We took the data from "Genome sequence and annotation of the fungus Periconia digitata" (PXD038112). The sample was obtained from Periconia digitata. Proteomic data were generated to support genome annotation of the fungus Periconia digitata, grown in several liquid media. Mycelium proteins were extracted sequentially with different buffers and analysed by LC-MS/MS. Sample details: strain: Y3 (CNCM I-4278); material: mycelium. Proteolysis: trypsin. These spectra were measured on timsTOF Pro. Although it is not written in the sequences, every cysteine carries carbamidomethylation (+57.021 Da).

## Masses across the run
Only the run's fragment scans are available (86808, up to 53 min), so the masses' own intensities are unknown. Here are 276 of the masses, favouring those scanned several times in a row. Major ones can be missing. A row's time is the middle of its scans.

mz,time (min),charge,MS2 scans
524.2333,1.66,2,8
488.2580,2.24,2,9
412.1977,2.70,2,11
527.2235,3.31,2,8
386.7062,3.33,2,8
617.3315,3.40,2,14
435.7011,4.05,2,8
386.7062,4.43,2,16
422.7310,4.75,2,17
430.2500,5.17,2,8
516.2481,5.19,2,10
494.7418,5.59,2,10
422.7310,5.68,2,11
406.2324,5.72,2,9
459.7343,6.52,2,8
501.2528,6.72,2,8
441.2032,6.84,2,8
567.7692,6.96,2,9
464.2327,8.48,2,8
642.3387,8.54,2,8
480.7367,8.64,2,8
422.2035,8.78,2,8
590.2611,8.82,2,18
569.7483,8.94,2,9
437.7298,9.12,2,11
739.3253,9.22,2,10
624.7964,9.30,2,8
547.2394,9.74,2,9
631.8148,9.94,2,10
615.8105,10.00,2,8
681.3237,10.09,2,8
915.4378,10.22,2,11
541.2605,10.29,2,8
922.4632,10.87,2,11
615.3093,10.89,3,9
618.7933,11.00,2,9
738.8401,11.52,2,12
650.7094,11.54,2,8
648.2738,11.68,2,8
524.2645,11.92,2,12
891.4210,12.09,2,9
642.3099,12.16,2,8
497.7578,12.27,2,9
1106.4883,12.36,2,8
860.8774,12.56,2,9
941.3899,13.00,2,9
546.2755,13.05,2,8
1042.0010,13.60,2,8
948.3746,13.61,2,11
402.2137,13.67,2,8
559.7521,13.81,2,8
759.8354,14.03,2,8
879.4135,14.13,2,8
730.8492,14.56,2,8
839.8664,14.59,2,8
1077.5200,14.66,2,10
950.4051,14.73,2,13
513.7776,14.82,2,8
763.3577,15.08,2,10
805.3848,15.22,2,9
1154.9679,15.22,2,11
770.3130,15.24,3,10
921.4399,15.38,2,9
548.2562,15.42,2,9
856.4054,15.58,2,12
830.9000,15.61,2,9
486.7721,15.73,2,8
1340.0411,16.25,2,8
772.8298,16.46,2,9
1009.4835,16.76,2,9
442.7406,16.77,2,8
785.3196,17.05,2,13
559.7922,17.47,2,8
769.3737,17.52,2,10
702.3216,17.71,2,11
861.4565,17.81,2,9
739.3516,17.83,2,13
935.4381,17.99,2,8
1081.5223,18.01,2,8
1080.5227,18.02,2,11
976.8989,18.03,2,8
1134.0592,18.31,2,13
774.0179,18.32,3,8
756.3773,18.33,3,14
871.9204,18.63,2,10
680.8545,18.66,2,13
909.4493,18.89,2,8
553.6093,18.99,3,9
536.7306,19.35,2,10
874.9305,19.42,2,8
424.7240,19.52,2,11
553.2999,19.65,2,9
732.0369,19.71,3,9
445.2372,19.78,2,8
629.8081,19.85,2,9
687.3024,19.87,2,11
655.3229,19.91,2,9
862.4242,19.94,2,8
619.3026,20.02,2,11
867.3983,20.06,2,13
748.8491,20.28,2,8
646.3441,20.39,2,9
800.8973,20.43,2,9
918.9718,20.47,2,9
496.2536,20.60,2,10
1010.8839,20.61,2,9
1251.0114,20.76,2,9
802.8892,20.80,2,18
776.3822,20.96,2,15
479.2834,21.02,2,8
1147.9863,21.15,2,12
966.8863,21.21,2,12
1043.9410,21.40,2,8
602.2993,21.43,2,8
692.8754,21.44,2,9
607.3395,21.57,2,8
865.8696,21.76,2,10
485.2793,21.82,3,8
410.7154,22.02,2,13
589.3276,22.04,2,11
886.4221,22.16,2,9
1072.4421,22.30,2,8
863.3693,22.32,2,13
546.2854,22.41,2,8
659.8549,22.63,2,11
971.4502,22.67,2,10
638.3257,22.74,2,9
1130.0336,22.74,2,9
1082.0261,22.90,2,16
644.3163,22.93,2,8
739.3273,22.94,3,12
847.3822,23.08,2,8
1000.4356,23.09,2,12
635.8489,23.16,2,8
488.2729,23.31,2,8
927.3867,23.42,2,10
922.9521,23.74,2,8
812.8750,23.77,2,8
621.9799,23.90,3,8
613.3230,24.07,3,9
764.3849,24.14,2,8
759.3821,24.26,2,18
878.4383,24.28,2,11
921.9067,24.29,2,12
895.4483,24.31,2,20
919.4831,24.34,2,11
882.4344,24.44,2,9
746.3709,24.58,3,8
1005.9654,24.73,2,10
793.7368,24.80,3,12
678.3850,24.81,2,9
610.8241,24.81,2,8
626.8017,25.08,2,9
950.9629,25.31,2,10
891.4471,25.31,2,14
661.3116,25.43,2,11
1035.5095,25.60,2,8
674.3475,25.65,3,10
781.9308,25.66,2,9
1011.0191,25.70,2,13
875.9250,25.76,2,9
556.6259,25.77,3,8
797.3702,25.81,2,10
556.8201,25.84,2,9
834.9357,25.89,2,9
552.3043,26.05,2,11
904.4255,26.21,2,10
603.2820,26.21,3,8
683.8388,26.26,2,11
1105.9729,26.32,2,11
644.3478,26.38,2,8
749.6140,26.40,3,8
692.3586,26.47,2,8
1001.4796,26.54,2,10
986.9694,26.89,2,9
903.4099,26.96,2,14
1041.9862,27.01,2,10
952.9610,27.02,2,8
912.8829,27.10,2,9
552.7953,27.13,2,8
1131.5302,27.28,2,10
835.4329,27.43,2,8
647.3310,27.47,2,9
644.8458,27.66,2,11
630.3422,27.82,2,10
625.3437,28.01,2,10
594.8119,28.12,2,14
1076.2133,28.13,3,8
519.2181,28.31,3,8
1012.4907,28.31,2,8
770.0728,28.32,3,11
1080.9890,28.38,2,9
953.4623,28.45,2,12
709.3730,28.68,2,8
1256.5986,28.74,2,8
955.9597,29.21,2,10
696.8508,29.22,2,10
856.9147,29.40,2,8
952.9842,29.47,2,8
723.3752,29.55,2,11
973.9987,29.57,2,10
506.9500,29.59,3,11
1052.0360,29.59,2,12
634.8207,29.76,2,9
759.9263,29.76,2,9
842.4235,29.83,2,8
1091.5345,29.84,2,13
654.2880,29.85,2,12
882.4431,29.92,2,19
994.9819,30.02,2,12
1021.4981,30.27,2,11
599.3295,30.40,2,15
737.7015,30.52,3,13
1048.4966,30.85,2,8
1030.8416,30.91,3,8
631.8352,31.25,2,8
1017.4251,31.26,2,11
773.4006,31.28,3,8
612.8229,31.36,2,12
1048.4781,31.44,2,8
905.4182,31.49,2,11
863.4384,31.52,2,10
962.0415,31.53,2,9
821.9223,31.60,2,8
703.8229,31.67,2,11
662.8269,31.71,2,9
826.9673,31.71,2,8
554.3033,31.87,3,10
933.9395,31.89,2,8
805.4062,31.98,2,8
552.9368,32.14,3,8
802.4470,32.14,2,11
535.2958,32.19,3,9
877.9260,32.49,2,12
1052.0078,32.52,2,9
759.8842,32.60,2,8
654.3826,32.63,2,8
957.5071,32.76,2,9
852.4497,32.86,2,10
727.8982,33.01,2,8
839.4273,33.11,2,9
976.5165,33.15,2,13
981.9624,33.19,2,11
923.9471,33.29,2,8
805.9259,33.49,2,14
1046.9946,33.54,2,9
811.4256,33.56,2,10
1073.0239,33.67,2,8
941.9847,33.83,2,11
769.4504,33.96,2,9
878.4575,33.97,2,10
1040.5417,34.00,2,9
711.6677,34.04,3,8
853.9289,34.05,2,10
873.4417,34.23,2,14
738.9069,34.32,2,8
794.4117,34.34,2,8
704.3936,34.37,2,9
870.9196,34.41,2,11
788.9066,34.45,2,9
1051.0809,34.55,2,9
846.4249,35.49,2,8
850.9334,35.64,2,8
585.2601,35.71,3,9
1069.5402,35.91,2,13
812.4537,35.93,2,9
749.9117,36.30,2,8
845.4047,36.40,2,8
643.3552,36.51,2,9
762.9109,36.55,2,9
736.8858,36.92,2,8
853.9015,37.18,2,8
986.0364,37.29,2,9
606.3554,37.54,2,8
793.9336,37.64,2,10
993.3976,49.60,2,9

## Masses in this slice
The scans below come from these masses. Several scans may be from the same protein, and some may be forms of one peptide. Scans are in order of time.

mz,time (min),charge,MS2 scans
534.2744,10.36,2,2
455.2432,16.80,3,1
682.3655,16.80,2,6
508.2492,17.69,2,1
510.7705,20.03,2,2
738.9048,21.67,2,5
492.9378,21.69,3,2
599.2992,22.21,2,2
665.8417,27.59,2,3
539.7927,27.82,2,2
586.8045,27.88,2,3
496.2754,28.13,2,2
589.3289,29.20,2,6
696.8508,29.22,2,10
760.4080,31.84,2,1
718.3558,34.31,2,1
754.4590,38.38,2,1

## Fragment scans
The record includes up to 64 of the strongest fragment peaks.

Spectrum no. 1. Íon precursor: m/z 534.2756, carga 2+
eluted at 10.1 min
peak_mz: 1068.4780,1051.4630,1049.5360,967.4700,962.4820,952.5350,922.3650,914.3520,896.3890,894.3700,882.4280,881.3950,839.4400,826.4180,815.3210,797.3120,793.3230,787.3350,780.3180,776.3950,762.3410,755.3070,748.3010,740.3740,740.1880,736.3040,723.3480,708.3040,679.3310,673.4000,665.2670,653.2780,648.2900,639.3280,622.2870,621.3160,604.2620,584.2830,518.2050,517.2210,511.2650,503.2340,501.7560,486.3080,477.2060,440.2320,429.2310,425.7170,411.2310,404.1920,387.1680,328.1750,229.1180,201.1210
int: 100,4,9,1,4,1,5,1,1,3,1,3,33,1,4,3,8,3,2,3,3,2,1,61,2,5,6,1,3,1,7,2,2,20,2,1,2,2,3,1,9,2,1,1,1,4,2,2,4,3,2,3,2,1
Peptide: DLVTQAQHR (confidence 0.99)
Source protein: Small ribosomal subunit protein uS5m (PDIGIT_LOCUS910, A0A9W4U3X3)
Annotation:
m/z 201.1210: a2
m/z 229.1180: b2
m/z 429.2310: b4
m/z 440.2320: y3
m/z 511.2650: y4
m/z 639.3280: y5
m/z 723.3480: y6-17
m/z 740.3740: y6
m/z 839.4400: y7
m/z 952.5350: y8

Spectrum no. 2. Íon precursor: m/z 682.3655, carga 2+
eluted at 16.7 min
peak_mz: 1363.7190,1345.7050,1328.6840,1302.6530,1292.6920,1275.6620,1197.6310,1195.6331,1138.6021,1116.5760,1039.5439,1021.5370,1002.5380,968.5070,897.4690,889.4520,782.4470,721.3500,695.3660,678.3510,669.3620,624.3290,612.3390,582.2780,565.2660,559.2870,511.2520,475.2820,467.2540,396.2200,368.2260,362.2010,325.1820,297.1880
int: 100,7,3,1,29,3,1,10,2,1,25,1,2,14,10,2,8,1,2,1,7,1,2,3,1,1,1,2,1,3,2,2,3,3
Peptide: APGVAADIGHINTK (confidence 0.99)
Source protein: Malate dehydrogenase (PDIGIT_LOCUS4248, A0A9W4UA77)
Annotation:
m/z 297.1880: a4
m/z 325.1820: b4
m/z 362.2010: y3
m/z 368.2260: a5
m/z 396.2200: b5
m/z 467.2540: b6
m/z 475.2820: y4
m/z 582.2780: b7
m/z 612.3390: y5
m/z 669.3620: y6
m/z 695.3660: b8
m/z 782.4470: y7
m/z 889.4520: b10
m/z 897.4690: y8
m/z 968.5070: y9
m/z 1002.5380: b11
m/z 1021.5370: y10-18
m/z 1039.5439: y10
m/z 1116.5760: b12
m/z 1138.6021: y11
m/z 1195.6331: y12
m/z 1275.6620: y13-17
m/z 1292.6920: y13
m/z 1363.7190: precursor

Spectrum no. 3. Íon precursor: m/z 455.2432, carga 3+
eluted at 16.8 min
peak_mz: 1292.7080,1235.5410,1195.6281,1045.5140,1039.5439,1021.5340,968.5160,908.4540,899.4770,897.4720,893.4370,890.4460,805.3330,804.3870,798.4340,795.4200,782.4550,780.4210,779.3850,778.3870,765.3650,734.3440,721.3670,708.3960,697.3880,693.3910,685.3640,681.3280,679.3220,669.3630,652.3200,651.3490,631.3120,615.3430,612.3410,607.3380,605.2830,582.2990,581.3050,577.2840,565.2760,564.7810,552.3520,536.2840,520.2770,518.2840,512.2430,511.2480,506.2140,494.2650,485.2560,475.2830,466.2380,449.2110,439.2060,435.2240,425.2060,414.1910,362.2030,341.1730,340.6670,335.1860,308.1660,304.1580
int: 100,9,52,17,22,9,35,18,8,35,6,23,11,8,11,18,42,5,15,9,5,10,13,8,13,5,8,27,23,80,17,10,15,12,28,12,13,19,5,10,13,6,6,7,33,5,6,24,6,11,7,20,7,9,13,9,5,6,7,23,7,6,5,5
Same neutral mass as scan 2, in a different charge state and at about the same time. Recurring here: that scan's y5, y6, y7, y8, y9, y10, y12 and y13.
Peptide: APGVAADIGHINTK (confidence 0.99)
Source protein: Malate dehydrogenase (PDIGIT_LOCUS4248, A0A9W4UA77)
Annotation:
m/z 335.1860: y6^2
m/z 362.2030: y3
m/z 466.2380: internal HINT
m/z 475.2830: y4
m/z 511.2480: internal PGVAAD
m/z 520.2770: y10^2
m/z 612.3410: y5
m/z 651.3490: y6-18
m/z 669.3630: y6
m/z 782.4550: y7
m/z 897.4720: y8
m/z 968.5160: y9
m/z 1021.5340: y10-18
m/z 1039.5439: y10
m/z 1195.6281: y12
m/z 1292.7080: y13

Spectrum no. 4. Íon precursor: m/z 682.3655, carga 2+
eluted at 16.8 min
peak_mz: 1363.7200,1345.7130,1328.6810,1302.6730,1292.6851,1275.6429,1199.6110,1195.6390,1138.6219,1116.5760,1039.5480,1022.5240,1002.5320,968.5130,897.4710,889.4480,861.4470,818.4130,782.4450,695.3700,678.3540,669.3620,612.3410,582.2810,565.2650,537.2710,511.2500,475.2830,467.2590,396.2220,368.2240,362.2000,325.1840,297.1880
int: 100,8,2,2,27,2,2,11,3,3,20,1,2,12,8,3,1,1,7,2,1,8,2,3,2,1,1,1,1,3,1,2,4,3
The same precursor as scan 2 and at about the same time. Shared peaks include that scan's y6, y7, y8, y9, y10, y11, y12 and y13.
Peptide: APGVAADIGHINTK (confidence 0.99)
Source protein: Malate dehydrogenase (PDIGIT_LOCUS4248, A0A9W4UA77)
Annotation:
m/z 297.1880: a4
m/z 325.1840: b4
m/z 362.2000: y3
m/z 396.2220: b5
m/z 467.2590: b6
m/z 475.2830: y4
m/z 511.2500: internal PGVAAD
m/z 582.2810: b7
m/z 612.3410: y5
m/z 669.3620: y6
m/z 695.3700: b8
m/z 782.4450: y7
m/z 861.4470: a10
m/z 889.4480: b10
m/z 897.4710: y8
m/z 968.5130: y9
m/z 1002.5320: b11
m/z 1022.5240: y10-17
m/z 1039.5480: y10
m/z 1116.5760: b12
m/z 1138.6219: y11
m/z 1195.6390: y12
m/z 1199.6110: b13-18
m/z 1275.6429: y13-17
m/z 1292.6851: y13
m/z 1363.7200: precursor

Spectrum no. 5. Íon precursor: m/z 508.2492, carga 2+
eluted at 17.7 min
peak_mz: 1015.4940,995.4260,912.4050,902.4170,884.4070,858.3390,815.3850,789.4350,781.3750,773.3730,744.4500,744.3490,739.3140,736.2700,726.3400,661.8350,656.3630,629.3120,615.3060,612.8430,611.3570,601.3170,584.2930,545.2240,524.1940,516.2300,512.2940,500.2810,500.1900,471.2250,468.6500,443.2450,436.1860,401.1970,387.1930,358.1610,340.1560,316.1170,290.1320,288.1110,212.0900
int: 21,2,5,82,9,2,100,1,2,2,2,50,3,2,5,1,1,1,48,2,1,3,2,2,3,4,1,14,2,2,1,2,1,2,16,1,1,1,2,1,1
Peptide: LSAEDLPDR (confidence 0.99)
Source protein: Small ribosomal subunit protein uS5m (PDIGIT_LOCUS910, A0A9W4U3X3)
Annotation:
m/z 358.1610: internal EDL
m/z 387.1930: y3
m/z 401.1970: b4
m/z 500.2810: y4
m/z 516.2300: b5
m/z 601.3170: a6
m/z 615.3060: y5
m/z 629.3120: b6
m/z 726.3400: y6-18
m/z 744.3490: y6
m/z 815.3850: y7
m/z 884.4070: y8-18
m/z 902.4170: y8
m/z 1015.4940: precursor

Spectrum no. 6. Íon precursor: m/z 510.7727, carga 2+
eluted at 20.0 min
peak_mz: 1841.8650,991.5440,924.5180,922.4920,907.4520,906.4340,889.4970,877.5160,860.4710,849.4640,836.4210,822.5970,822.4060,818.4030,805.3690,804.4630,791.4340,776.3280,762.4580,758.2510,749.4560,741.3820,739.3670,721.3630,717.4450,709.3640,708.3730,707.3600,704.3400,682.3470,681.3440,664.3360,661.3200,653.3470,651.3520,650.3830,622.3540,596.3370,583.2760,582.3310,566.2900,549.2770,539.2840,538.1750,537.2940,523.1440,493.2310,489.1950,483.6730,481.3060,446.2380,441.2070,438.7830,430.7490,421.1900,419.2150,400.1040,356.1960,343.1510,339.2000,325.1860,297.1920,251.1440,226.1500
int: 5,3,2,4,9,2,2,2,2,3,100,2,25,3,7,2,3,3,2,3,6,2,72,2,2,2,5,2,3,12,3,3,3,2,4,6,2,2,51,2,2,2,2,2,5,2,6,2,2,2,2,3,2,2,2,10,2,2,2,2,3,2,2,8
Peptide: LAPGVAADIGH (confidence 0.99)
Source protein: Malate dehydrogenase (PDIGIT_LOCUS4248, A0A9W4UA77)
Annotation:
m/z 325.1860: internal APGV
m/z 339.2000: b4
m/z 441.2070: y4
m/z 583.2760: y6
m/z 664.3360: y7-18
m/z 682.3470: y7
m/z 721.3630: y8-18
m/z 739.3670: y8
m/z 818.4030: y9-18
m/z 836.4210: y9
m/z 907.4520: y10

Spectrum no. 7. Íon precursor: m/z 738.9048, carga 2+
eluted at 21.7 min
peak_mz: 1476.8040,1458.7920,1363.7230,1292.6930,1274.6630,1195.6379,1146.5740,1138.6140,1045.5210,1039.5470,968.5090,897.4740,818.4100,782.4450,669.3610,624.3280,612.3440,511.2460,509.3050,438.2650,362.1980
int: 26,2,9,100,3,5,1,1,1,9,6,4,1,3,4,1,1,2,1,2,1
Against scan 2, the neutral mass is about 113.08 Da heavier. The peaks in common include scan 2's y6, y7, y8, y9, y10, y11, y12 and y13. Moved by the same mass: scan 2's b4 to 438.2650 (b5 here), b5 to 509.3050 (b6 here).
Peptide: LAPGVAADIGHINTK (confidence 0.99)
Source protein: Malate dehydrogenase (PDIGIT_LOCUS4248, A0A9W4UA77)
Annotation:
m/z 362.1980: y3
m/z 438.2650: b5
m/z 509.3050: b6
m/z 511.2460: internal PGVAAD
m/z 612.3440: y5
m/z 669.3610: y6
m/z 782.4450: y7
m/z 897.4740: y8
m/z 968.5090: y9
m/z 1039.5470: y10
m/z 1138.6140: y11
m/z 1195.6379: y12
m/z 1274.6630: y13-18
m/z 1292.6930: y13
m/z 1363.7230: y14
m/z 1476.8040: precursor

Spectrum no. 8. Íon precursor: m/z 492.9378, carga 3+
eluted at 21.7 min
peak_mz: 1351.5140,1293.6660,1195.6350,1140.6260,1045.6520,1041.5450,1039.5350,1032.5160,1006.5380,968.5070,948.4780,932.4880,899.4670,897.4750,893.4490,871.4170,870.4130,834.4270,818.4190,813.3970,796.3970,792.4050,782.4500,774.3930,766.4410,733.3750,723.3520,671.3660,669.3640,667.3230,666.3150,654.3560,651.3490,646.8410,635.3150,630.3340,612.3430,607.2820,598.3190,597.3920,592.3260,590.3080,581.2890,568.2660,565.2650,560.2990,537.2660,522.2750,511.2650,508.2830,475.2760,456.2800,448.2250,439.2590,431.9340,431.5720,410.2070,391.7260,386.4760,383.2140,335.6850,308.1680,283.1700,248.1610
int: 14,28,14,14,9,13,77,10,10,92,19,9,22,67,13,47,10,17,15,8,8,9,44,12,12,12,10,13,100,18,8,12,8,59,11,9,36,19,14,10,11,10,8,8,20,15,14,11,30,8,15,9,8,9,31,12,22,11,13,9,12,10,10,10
The same neutral mass as scan 7, in a different charge state and at about the same time. Recurring here: that scan's y5, y6, y7, y8, y9, y10 and y12.
Peptide: LAPGVAADIGHINTK (confidence 0.99)
Source protein: Malate dehydrogenase (PDIGIT_LOCUS4248, A0A9W4UA77)
Annotation:
m/z 248.1610: y2
m/z 308.1680: internal IGH
m/z 383.2140: y7-17^2
m/z 391.7260: y7^2
m/z 475.2760: y4
m/z 511.2650: y10-18^2
m/z 598.3190: y12^2
m/z 612.3430: y5
m/z 646.8410: y13^2
m/z 651.3490: y6-18
m/z 669.3640: y6
m/z 782.4500: y7
m/z 897.4750: y8
m/z 968.5070: y9
m/z 1039.5350: y10
m/z 1195.6350: y12

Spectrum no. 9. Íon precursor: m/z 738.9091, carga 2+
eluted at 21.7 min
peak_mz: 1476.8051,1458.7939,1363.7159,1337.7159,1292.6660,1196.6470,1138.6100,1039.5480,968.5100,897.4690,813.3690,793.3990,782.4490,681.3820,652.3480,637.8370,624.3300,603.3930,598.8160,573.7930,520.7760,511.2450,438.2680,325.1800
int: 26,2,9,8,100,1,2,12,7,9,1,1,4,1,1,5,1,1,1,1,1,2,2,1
The same precursor as scan 7 and at about the same time. Shared peaks include that scan's b5, y7, y8, y9, y10, y11, y13 and y14.
Peptide: LAPGVAADIGHINTK (confidence 0.90)
Source protein: Malate dehydrogenase (PDIGIT_LOCUS4248, A0A9W4UA77)
Annotation:
m/z 438.2680: b5
m/z 511.2450: internal PGVAAD
m/z 637.8370: y13-18^2
m/z 652.3480: y6-17
m/z 782.4490: y7
m/z 897.4690: y8
m/z 968.5100: y9
m/z 1039.5480: y10
m/z 1138.6100: y11
m/z 1292.6660: y13
m/z 1363.7159: y14
m/z 1476.8051: precursor

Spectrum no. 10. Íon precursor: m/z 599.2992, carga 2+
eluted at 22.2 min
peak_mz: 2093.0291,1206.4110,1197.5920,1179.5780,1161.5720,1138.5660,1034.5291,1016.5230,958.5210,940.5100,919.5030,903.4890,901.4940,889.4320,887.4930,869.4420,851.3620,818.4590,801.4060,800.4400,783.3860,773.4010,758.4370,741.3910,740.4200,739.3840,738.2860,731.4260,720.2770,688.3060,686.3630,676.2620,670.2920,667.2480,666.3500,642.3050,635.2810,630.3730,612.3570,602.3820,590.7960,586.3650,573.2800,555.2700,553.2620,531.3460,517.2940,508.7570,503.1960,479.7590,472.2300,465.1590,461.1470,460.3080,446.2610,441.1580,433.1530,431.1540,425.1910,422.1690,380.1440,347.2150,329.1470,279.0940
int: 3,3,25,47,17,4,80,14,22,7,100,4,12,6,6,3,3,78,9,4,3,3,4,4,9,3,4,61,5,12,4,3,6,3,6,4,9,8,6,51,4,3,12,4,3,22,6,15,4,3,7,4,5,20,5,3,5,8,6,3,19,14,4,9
Peptide: YDTSEAALLSK (confidence 0.99)
Source protein: Small ribosomal subunit protein uS5m (PDIGIT_LOCUS910, A0A9W4U3X3)
Annotation:
m/z 279.0940: b2
m/z 380.1440: b3
m/z 433.1530: internal DTSE
m/z 460.3080: y4
m/z 508.7570: y10-18^2
m/z 531.3460: y5
m/z 590.7960: precursor-17^2
m/z 602.3820: y6
m/z 667.2480: b6
m/z 720.2770: b7-18
m/z 731.4260: y7
m/z 738.2860: b7
m/z 800.4400: y8-18
m/z 818.4590: y8
m/z 851.3620: b8
m/z 901.4940: y9-18
m/z 919.5030: y9
m/z 1016.5230: y10-18
m/z 1034.5291: y10
m/z 1197.5920: precursor

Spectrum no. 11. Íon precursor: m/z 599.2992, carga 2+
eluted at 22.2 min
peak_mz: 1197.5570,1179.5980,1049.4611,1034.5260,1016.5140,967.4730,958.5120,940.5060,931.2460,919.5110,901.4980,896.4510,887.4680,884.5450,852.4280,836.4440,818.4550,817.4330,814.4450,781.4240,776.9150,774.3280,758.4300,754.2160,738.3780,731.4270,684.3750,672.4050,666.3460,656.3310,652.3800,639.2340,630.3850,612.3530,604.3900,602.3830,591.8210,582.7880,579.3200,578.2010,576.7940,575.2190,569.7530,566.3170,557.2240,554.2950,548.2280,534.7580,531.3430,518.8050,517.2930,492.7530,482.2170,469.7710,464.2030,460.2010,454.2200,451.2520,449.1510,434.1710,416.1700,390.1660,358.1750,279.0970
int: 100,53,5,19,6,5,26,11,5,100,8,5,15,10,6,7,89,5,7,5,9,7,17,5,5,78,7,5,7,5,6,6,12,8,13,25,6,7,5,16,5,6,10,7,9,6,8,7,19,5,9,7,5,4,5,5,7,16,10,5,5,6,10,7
Same precursor as scan 10 and at about the same time. Shared peaks include scan 10's b2, y5, y6, y7, y8, y9 and y10.
Peptide: YDTSEAALLSK (confidence 0.99)
Source protein: Small ribosomal subunit protein uS5m (PDIGIT_LOCUS910, A0A9W4U3X3)
Annotation:
m/z 279.0970: b2
m/z 451.2520: y9-18^2
m/z 531.3430: y5
m/z 578.2010: b5-18
m/z 602.3830: y6
m/z 731.4270: y7
m/z 818.4550: y8
m/z 901.4980: y9-18
m/z 919.5110: y9
m/z 1016.5140: y10-18
m/z 1034.5260: y10

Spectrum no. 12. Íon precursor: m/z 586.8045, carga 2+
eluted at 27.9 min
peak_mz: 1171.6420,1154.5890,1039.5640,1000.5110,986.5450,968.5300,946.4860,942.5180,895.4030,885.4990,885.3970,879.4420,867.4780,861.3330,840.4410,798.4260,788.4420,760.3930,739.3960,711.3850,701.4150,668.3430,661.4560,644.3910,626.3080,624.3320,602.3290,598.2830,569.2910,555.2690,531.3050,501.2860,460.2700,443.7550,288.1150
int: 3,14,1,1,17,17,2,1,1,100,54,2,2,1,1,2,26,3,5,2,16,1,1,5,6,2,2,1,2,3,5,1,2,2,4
Peptide: DATPSGLAEALK (confidence 0.99)
Source protein: Malate dehydrogenase (PDIGIT_LOCUS4248, A0A9W4UA77)
Annotation:
m/z 288.1150: b3
m/z 460.2700: y4
m/z 531.3050: y5
m/z 555.2690: internal PSGLAE
m/z 644.3910: y6
m/z 701.4150: y7
m/z 788.4420: y8
m/z 867.4780: y9-18
m/z 885.4990: y9
m/z 895.4030: b10-18
m/z 968.5300: y10-18
m/z 986.5450: y10
m/z 1039.5640: y11-18

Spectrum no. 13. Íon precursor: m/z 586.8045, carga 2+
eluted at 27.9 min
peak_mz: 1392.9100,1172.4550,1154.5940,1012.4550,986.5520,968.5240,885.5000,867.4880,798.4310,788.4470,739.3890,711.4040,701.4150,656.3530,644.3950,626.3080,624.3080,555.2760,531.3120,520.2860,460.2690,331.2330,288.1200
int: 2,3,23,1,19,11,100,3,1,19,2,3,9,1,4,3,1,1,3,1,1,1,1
The same precursor as scan 12 and at about the same time. The peaks in common include that scan's b3, y5, y6, y7, y8, y9 and y10.
Peptide: DATPSGLAEALK (confidence 0.99)
Source protein: Malate dehydrogenase (PDIGIT_LOCUS4248, A0A9W4UA77)
Annotation:
m/z 288.1200: b3
m/z 331.2330: y3
m/z 520.2860: y11-18^2
m/z 531.3120: y5
m/z 555.2760: internal PSGLAE
m/z 644.3950: y6
m/z 701.4150: y7
m/z 788.4470: y8
m/z 867.4880: y9-18
m/z 885.5000: y9
m/z 986.5520: y10

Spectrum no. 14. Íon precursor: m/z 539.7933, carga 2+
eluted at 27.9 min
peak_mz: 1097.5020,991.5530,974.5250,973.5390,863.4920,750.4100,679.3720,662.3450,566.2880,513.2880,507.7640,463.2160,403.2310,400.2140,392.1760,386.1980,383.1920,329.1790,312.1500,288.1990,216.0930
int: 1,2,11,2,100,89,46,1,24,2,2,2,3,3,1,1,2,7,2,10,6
Peptide: SQLALYDIR (confidence 0.99)
Source protein: Malate dehydrogenase (PDIGIT_LOCUS4248, A0A9W4UA77)
Annotation:
m/z 216.0930: b2
m/z 288.1990: y2
m/z 312.1500: b3-17
m/z 329.1790: b3
m/z 383.1920: b4-17
m/z 386.1980: y3-17
m/z 392.1760: internal LYD
m/z 400.2140: b4
m/z 403.2310: y3
m/z 463.2160: internal ALYD
m/z 566.2880: y4
m/z 662.3450: y5-17
m/z 679.3720: y5
m/z 750.4100: y6
m/z 863.4920: y7
m/z 973.5390: y8-18
m/z 974.5250: y8-17
m/z 991.5530: y8

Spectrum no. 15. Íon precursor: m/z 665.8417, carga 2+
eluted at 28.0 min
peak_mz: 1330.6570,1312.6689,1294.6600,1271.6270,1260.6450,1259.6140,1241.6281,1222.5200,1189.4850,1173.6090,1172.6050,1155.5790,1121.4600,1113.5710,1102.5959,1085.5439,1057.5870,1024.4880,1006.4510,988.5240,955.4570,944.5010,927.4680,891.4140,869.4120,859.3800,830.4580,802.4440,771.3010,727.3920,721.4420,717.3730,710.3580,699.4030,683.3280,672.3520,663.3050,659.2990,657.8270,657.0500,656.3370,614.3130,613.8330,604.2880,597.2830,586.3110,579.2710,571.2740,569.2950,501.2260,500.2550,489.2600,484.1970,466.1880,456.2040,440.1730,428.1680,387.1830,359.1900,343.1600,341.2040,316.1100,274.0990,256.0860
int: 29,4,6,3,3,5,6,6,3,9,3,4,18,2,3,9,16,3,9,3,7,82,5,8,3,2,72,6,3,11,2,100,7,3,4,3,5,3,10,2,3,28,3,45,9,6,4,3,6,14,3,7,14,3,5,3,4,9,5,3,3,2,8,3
Peptide: ASDLNLIDEAAAK (confidence 0.99)
Source protein: Small ribosomal subunit protein uS5m (PDIGIT_LOCUS910, A0A9W4U3X3)
Annotation:
m/z 256.0860: b3-18
m/z 274.0990: b3
m/z 316.1100: internal DEA
m/z 343.1600: internal DLN
m/z 359.1900: y7^2
m/z 387.1830: b4
m/z 484.1970: b5-17
m/z 489.2600: y5
m/z 501.2260: b5
m/z 586.3110: a6
m/z 597.2830: b6-17
m/z 604.2880: y6
m/z 614.3130: b6
m/z 710.3580: b7-17
m/z 717.3730: y7
m/z 727.3920: b7
m/z 830.4580: y8
m/z 927.4680: y9-17
m/z 944.5010: y9
m/z 1024.4880: b10-18
m/z 1057.5870: y10
m/z 1155.5790: y11-17
m/z 1172.6050: y11
m/z 1241.6281: y12-18

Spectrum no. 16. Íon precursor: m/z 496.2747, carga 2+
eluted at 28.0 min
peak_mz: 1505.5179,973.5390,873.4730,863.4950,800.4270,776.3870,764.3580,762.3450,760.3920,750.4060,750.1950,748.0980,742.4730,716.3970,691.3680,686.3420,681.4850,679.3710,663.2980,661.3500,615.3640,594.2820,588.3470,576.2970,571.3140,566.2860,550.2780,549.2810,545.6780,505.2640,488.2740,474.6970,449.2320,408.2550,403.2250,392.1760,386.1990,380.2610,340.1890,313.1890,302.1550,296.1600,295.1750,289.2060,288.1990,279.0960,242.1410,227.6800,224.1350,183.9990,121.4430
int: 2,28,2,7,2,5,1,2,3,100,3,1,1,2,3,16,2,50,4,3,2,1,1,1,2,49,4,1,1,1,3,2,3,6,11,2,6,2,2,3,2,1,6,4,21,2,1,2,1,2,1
Relative to scan 14, this peptide measures about 87.04 Da lighter. The peaks in common include that scan's y2, y3, y4, y5, y6 and y7.
Peptide: QLALYDIR (confidence 0.99)
Source protein: Malate dehydrogenase (PDIGIT_LOCUS4248, A0A9W4UA77)
Annotation:
m/z 224.1350: b2-18
m/z 279.0960: internal YD
m/z 288.1990: y2
m/z 295.1750: b3-18
m/z 296.1600: b3-17
m/z 313.1890: b3
m/z 340.1890: y5^2
m/z 386.1990: y3-17
m/z 392.1760: internal LYD
m/z 403.2250: y3
m/z 408.2550: b4-18
m/z 505.2640: internal LYDI
m/z 566.2860: y4
m/z 571.3140: b5-18
m/z 679.3710: y5
m/z 686.3420: b6-18
m/z 750.4060: y6
m/z 863.4950: y7

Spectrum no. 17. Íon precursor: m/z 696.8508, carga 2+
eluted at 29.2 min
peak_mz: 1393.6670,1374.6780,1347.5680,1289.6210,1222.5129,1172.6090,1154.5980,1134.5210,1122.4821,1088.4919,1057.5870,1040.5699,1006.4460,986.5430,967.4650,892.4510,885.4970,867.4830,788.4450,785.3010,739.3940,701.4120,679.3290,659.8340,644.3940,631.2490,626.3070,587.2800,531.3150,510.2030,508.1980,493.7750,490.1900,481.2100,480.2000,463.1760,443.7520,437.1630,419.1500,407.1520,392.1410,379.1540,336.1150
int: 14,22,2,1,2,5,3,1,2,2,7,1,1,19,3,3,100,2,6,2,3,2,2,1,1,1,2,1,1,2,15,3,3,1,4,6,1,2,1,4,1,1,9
Compared with scan 12, the neutral mass is about 220.09 Da heavier. The peaks in common include that scan's y5, y6, y7, y8, y9 and y10. Moved by the same mass: that scan's b3 to 508.1980 (b5 here).
Peptide: GYDATPSGLAEALK (confidence 0.99)
Source protein: Malate dehydrogenase (PDIGIT_LOCUS4248, A0A9W4UA77)
Annotation:
m/z 336.1150: b3
m/z 407.1520: b4
m/z 490.1900: b5-18
m/z 493.7750: y10^2
m/z 508.1980: b5
m/z 531.3150: y5
m/z 644.3940: y6
m/z 659.8340: y13-17^2
m/z 701.4120: y7
m/z 788.4450: y8
m/z 867.4830: y9-18
m/z 885.4970: y9
m/z 986.5430: y10
m/z 1057.5870: y11
m/z 1154.5980: y12-18
m/z 1172.6090: y12

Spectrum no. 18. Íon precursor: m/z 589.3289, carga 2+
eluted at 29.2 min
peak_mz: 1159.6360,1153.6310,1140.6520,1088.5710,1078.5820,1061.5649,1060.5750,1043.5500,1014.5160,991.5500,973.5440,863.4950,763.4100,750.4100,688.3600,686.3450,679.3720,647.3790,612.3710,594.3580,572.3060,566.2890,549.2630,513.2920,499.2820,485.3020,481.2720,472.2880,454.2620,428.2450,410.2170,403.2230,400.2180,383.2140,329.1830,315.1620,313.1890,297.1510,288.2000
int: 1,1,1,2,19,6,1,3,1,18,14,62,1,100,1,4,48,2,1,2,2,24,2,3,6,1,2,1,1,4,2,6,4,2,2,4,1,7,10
Against scan 14, this peptide measures about 99.07 Da heavier. The peaks in common include that scan's y2, y3, y4, y5, y6, y7 and y8. Moved by the same mass: that scan's b2 to 315.1620 (b3 here), b3 to 428.2450 (b4 here), b4 to 499.2820 (b5 here).
Peptide: VSQLALYDIR (confidence 0.99)
Source protein: Malate dehydrogenase (PDIGIT_LOCUS4248, A0A9W4UA77)
Annotation:
m/z 288.2000: y2
m/z 297.1510: b3-18
m/z 315.1620: b3
m/z 400.2180: internal SQLA
m/z 403.2230: y3
m/z 428.2450: b4
m/z 481.2720: b5-18
m/z 499.2820: b5
m/z 549.2630: y4-17
m/z 566.2890: y4
m/z 594.3580: b6-18
m/z 612.3710: b6
m/z 679.3720: y5
m/z 750.4100: y6
m/z 863.4950: y7
m/z 973.5440: y8-18
m/z 991.5500: y8
m/z 1060.5750: y9-18
m/z 1061.5649: y9-17
m/z 1078.5820: y9

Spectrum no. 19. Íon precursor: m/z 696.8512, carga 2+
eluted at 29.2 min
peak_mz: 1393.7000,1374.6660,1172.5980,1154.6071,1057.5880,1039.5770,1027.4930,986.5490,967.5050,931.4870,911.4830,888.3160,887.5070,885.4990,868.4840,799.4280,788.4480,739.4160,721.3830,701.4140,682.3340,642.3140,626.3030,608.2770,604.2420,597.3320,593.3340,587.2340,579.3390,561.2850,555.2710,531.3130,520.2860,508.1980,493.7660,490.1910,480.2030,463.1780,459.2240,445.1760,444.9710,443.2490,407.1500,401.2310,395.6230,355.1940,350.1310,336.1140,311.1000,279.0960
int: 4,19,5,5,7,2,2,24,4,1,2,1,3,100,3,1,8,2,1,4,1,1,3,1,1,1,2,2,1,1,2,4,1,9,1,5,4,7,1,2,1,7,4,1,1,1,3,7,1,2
Same precursor as scan 17 and at about the same time. Recurring here: that scan's y5, y7, y8, y9, y10, y10^2, y11 and y12.
Peptide: GYDATPSGLAEALK (confidence 0.99)
Source protein: Malate dehydrogenase (PDIGIT_LOCUS4248, A0A9W4UA77)
Annotation:
m/z 279.0960: internal YD
m/z 336.1140: b3
m/z 350.1310: internal YDA
m/z 355.1940: internal PSGL
m/z 407.1500: b4
m/z 443.2490: y9^2
m/z 480.2030: a5
m/z 490.1910: b5-18
m/z 493.7660: y10^2
m/z 508.1980: b5
m/z 520.2860: y11-18^2
m/z 531.3130: y5
m/z 555.2710: internal PSGLAE
m/z 587.2340: b6-18
m/z 701.4140: y7
m/z 788.4480: y8
m/z 868.4840: y9-17
m/z 885.4990: y9
m/z 986.5490: y10
m/z 1039.5770: y11-18
m/z 1057.5880: y11
m/z 1154.6071: y12-18
m/z 1172.5980: y12

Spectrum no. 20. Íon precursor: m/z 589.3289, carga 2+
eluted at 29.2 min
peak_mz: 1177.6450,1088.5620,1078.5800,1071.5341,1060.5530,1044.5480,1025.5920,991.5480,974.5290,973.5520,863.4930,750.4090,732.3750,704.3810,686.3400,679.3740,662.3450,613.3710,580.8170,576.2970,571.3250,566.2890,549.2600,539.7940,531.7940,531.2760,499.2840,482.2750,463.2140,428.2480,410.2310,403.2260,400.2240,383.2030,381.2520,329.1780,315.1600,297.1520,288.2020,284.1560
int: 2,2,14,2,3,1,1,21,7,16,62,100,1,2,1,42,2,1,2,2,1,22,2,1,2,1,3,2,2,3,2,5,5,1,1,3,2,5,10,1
The same precursor as scan 18 and at about the same time. Recurring here: that scan's y2, y3, y4, y5, y6, y7, y8 and y9.
Peptide: VSQLALYDIR (confidence 0.99)
Source protein: Malate dehydrogenase (PDIGIT_LOCUS4248, A0A9W4UA77)
Annotation:
m/z 288.2020: y2
m/z 297.1520: b3-18
m/z 315.1600: b3
m/z 329.1780: internal SQL
m/z 403.2260: y3
m/z 428.2480: b4
m/z 463.2140: internal ALYD
m/z 499.2840: b5
m/z 531.2760: y9-17^2
m/z 539.7940: y9^2
m/z 549.2600: y4-17
m/z 566.2890: y4
m/z 580.8170: precursor-17^2
m/z 662.3450: y5-17
m/z 679.3740: y5
m/z 750.4090: y6
m/z 863.4930: y7
m/z 974.5290: y8-17
m/z 991.5480: y8
m/z 1078.5800: y9
m/z 1177.6450: precursor

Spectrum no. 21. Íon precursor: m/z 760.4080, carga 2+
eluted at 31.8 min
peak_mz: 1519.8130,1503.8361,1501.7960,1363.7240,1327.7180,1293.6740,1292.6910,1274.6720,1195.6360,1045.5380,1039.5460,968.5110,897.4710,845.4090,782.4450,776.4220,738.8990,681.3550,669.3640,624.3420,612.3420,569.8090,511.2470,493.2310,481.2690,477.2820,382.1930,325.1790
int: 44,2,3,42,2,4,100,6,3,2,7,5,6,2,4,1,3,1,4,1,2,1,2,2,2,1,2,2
Against scan 9, this peptide measures about 43.00 Da heavier. Recurring here: scan 9's y7, y8, y9, y10, y13 and y14. Shifted by that mass: that scan's b5 to 481.2690.
Peptide: (carb)-LAPGVAADIGHINTK (confidence 0.90)
Source protein: Malate dehydrogenase (PDIGIT_LOCUS4248, A0A9W4UA77)
Annotation:
m/z 481.2690: b5
m/z 511.2470: internal PGVAAD
m/z 569.8090: y11^2
m/z 612.3420: y5
m/z 669.3640: y6
m/z 782.4450: y7
m/z 897.4710: y8
m/z 968.5110: y9
m/z 1039.5460: y10
m/z 1045.5380: b11
m/z 1195.6360: y12
m/z 1274.6720: y13-18
m/z 1292.6910: y13
m/z 1363.7240: y14
m/z 1519.8130: precursor

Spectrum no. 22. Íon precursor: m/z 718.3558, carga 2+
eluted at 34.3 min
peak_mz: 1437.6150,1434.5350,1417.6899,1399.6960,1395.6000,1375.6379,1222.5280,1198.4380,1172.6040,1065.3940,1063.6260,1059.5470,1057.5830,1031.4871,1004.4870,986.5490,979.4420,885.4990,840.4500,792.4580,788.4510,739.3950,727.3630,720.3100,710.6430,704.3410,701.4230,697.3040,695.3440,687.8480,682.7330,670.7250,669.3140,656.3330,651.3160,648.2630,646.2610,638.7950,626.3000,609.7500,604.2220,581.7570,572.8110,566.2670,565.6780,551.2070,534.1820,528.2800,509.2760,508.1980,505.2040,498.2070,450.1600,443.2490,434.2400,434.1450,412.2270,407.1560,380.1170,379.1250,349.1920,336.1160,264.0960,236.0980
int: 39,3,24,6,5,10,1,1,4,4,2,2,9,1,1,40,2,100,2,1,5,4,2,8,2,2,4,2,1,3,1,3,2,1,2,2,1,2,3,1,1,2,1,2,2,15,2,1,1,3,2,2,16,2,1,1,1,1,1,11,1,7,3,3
Peptide: (carb)-GYDATPSGLAEALK (confidence 0.40); alternatively something unlisted (confidence 0.60)
Source protein: Malate dehydrogenase (PDIGIT_LOCUS4248, A0A9W4UA77), if the peptide is right
Annotation:
m/z 264.0960: b2
m/z 379.1250: b3
m/z 443.2490: y9^2
m/z 450.1600: b4
m/z 551.2070: b5
m/z 648.2630: b6
m/z 701.4230: y7
m/z 788.4510: y8
m/z 885.4990: y9
m/z 986.5490: y10
m/z 1057.5830: y11
m/z 1172.6040: y12

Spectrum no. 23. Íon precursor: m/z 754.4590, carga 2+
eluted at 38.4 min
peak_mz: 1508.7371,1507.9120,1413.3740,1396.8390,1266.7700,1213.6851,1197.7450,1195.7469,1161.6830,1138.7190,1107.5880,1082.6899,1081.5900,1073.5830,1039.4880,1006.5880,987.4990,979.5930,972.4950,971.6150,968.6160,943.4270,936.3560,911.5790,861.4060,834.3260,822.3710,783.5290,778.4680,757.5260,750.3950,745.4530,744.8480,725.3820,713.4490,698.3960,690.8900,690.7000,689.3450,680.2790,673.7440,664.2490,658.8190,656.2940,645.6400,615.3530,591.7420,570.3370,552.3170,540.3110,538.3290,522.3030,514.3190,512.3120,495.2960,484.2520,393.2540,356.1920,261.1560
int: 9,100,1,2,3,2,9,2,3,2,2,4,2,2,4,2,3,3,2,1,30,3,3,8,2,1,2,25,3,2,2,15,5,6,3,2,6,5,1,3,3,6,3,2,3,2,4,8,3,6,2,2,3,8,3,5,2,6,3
Peptide: LGAAGGIGQPLSLLLK (confidence 0.90)
Source protein: Malate dehydrogenase (PDIGIT_LOCUS4248, A0A9W4UA77)
Annotation:
m/z 356.1920: internal GIGQ
m/z 512.3120: a7
m/z 522.3030: b7-18
m/z 540.3110: b7
m/z 725.3820: b9
m/z 745.4530: precursor-18^2
m/z 783.5290: y7
m/z 911.5790: y8
m/z 968.6160: y9
m/z 1138.7190: y11
m/z 1195.7469: y12
m/z 1266.7700: y13
m/z 1507.9120: precursor

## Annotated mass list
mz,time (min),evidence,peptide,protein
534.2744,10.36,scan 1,DLVTQAQHR,Small ribosomal subunit protein uS5m (A0A9W4U3X3)
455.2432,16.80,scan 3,APGVAADIGHINTK,Malate dehydrogenase (A0A9W4UA77)
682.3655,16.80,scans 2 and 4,APGVAADIGHINTK,Malate dehydrogenase (A0A9W4UA77)
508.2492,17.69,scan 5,LSAEDLPDR,Small ribosomal subunit protein uS5m (A0A9W4U3X3)
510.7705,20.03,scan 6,LAPGVAADIGH,Malate dehydrogenase (A0A9W4UA77)
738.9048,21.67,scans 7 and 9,LAPGVAADIGHINTK,Malate dehydrogenase (A0A9W4UA77)
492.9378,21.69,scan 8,LAPGVAADIGHINTK,Malate dehydrogenase (A0A9W4UA77)
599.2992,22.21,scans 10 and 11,YDTSEAALLSK,Small ribosomal subunit protein uS5m (A0A9W4U3X3)
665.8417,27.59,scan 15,ASDLNLIDEAAAK,Small ribosomal subunit protein uS5m (A0A9W4U3X3)
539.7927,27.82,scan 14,SQLALYDIR,Malate dehydrogenase (A0A9W4UA77)
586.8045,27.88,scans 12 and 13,DATPSGLAEALK,Malate dehydrogenase (A0A9W4UA77)
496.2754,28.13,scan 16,QLALYDIR,Malate dehydrogenase (A0A9W4UA77)
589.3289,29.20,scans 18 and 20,VSQLALYDIR,Malate dehydrogenase (A0A9W4UA77)
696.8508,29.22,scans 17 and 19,GYDATPSGLAEALK,Malate dehydrogenase (A0A9W4UA77)
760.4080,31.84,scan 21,(carb)-LAPGVAADIGHINTK,Malate dehydrogenase (A0A9W4UA77)
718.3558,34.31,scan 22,(carb)-GYDATPSGLAEALK (only a guess),"Malate dehydrogenase (A0A9W4UA77), if the peptide is right"
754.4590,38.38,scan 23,LGAAGGIGQPLSLLLK,Malate dehydrogenase (A0A9W4UA77)

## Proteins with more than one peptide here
- Scans 1, 5, 10, 11 and 15: 4 peptides of Small ribosomal subunit protein uS5m (PDIGIT_LOCUS910, A0A9W4U3X3). These scans cover residues 47-59, 64-74, 95-103 and 128-136 of its 427 residues.
- Scans 2, 3, 4, 6, 7, 8, 9, 12, 13, 14, 16, 17, 18, 19, 20, 21 and 23: 9 peptides of Malate dehydrogenase (PDIGIT_LOCUS4248, A0A9W4UA77). These scans cover residues 29-44, 49-73 and 78-91 of its 341 residues. Scan 22 may belong here too.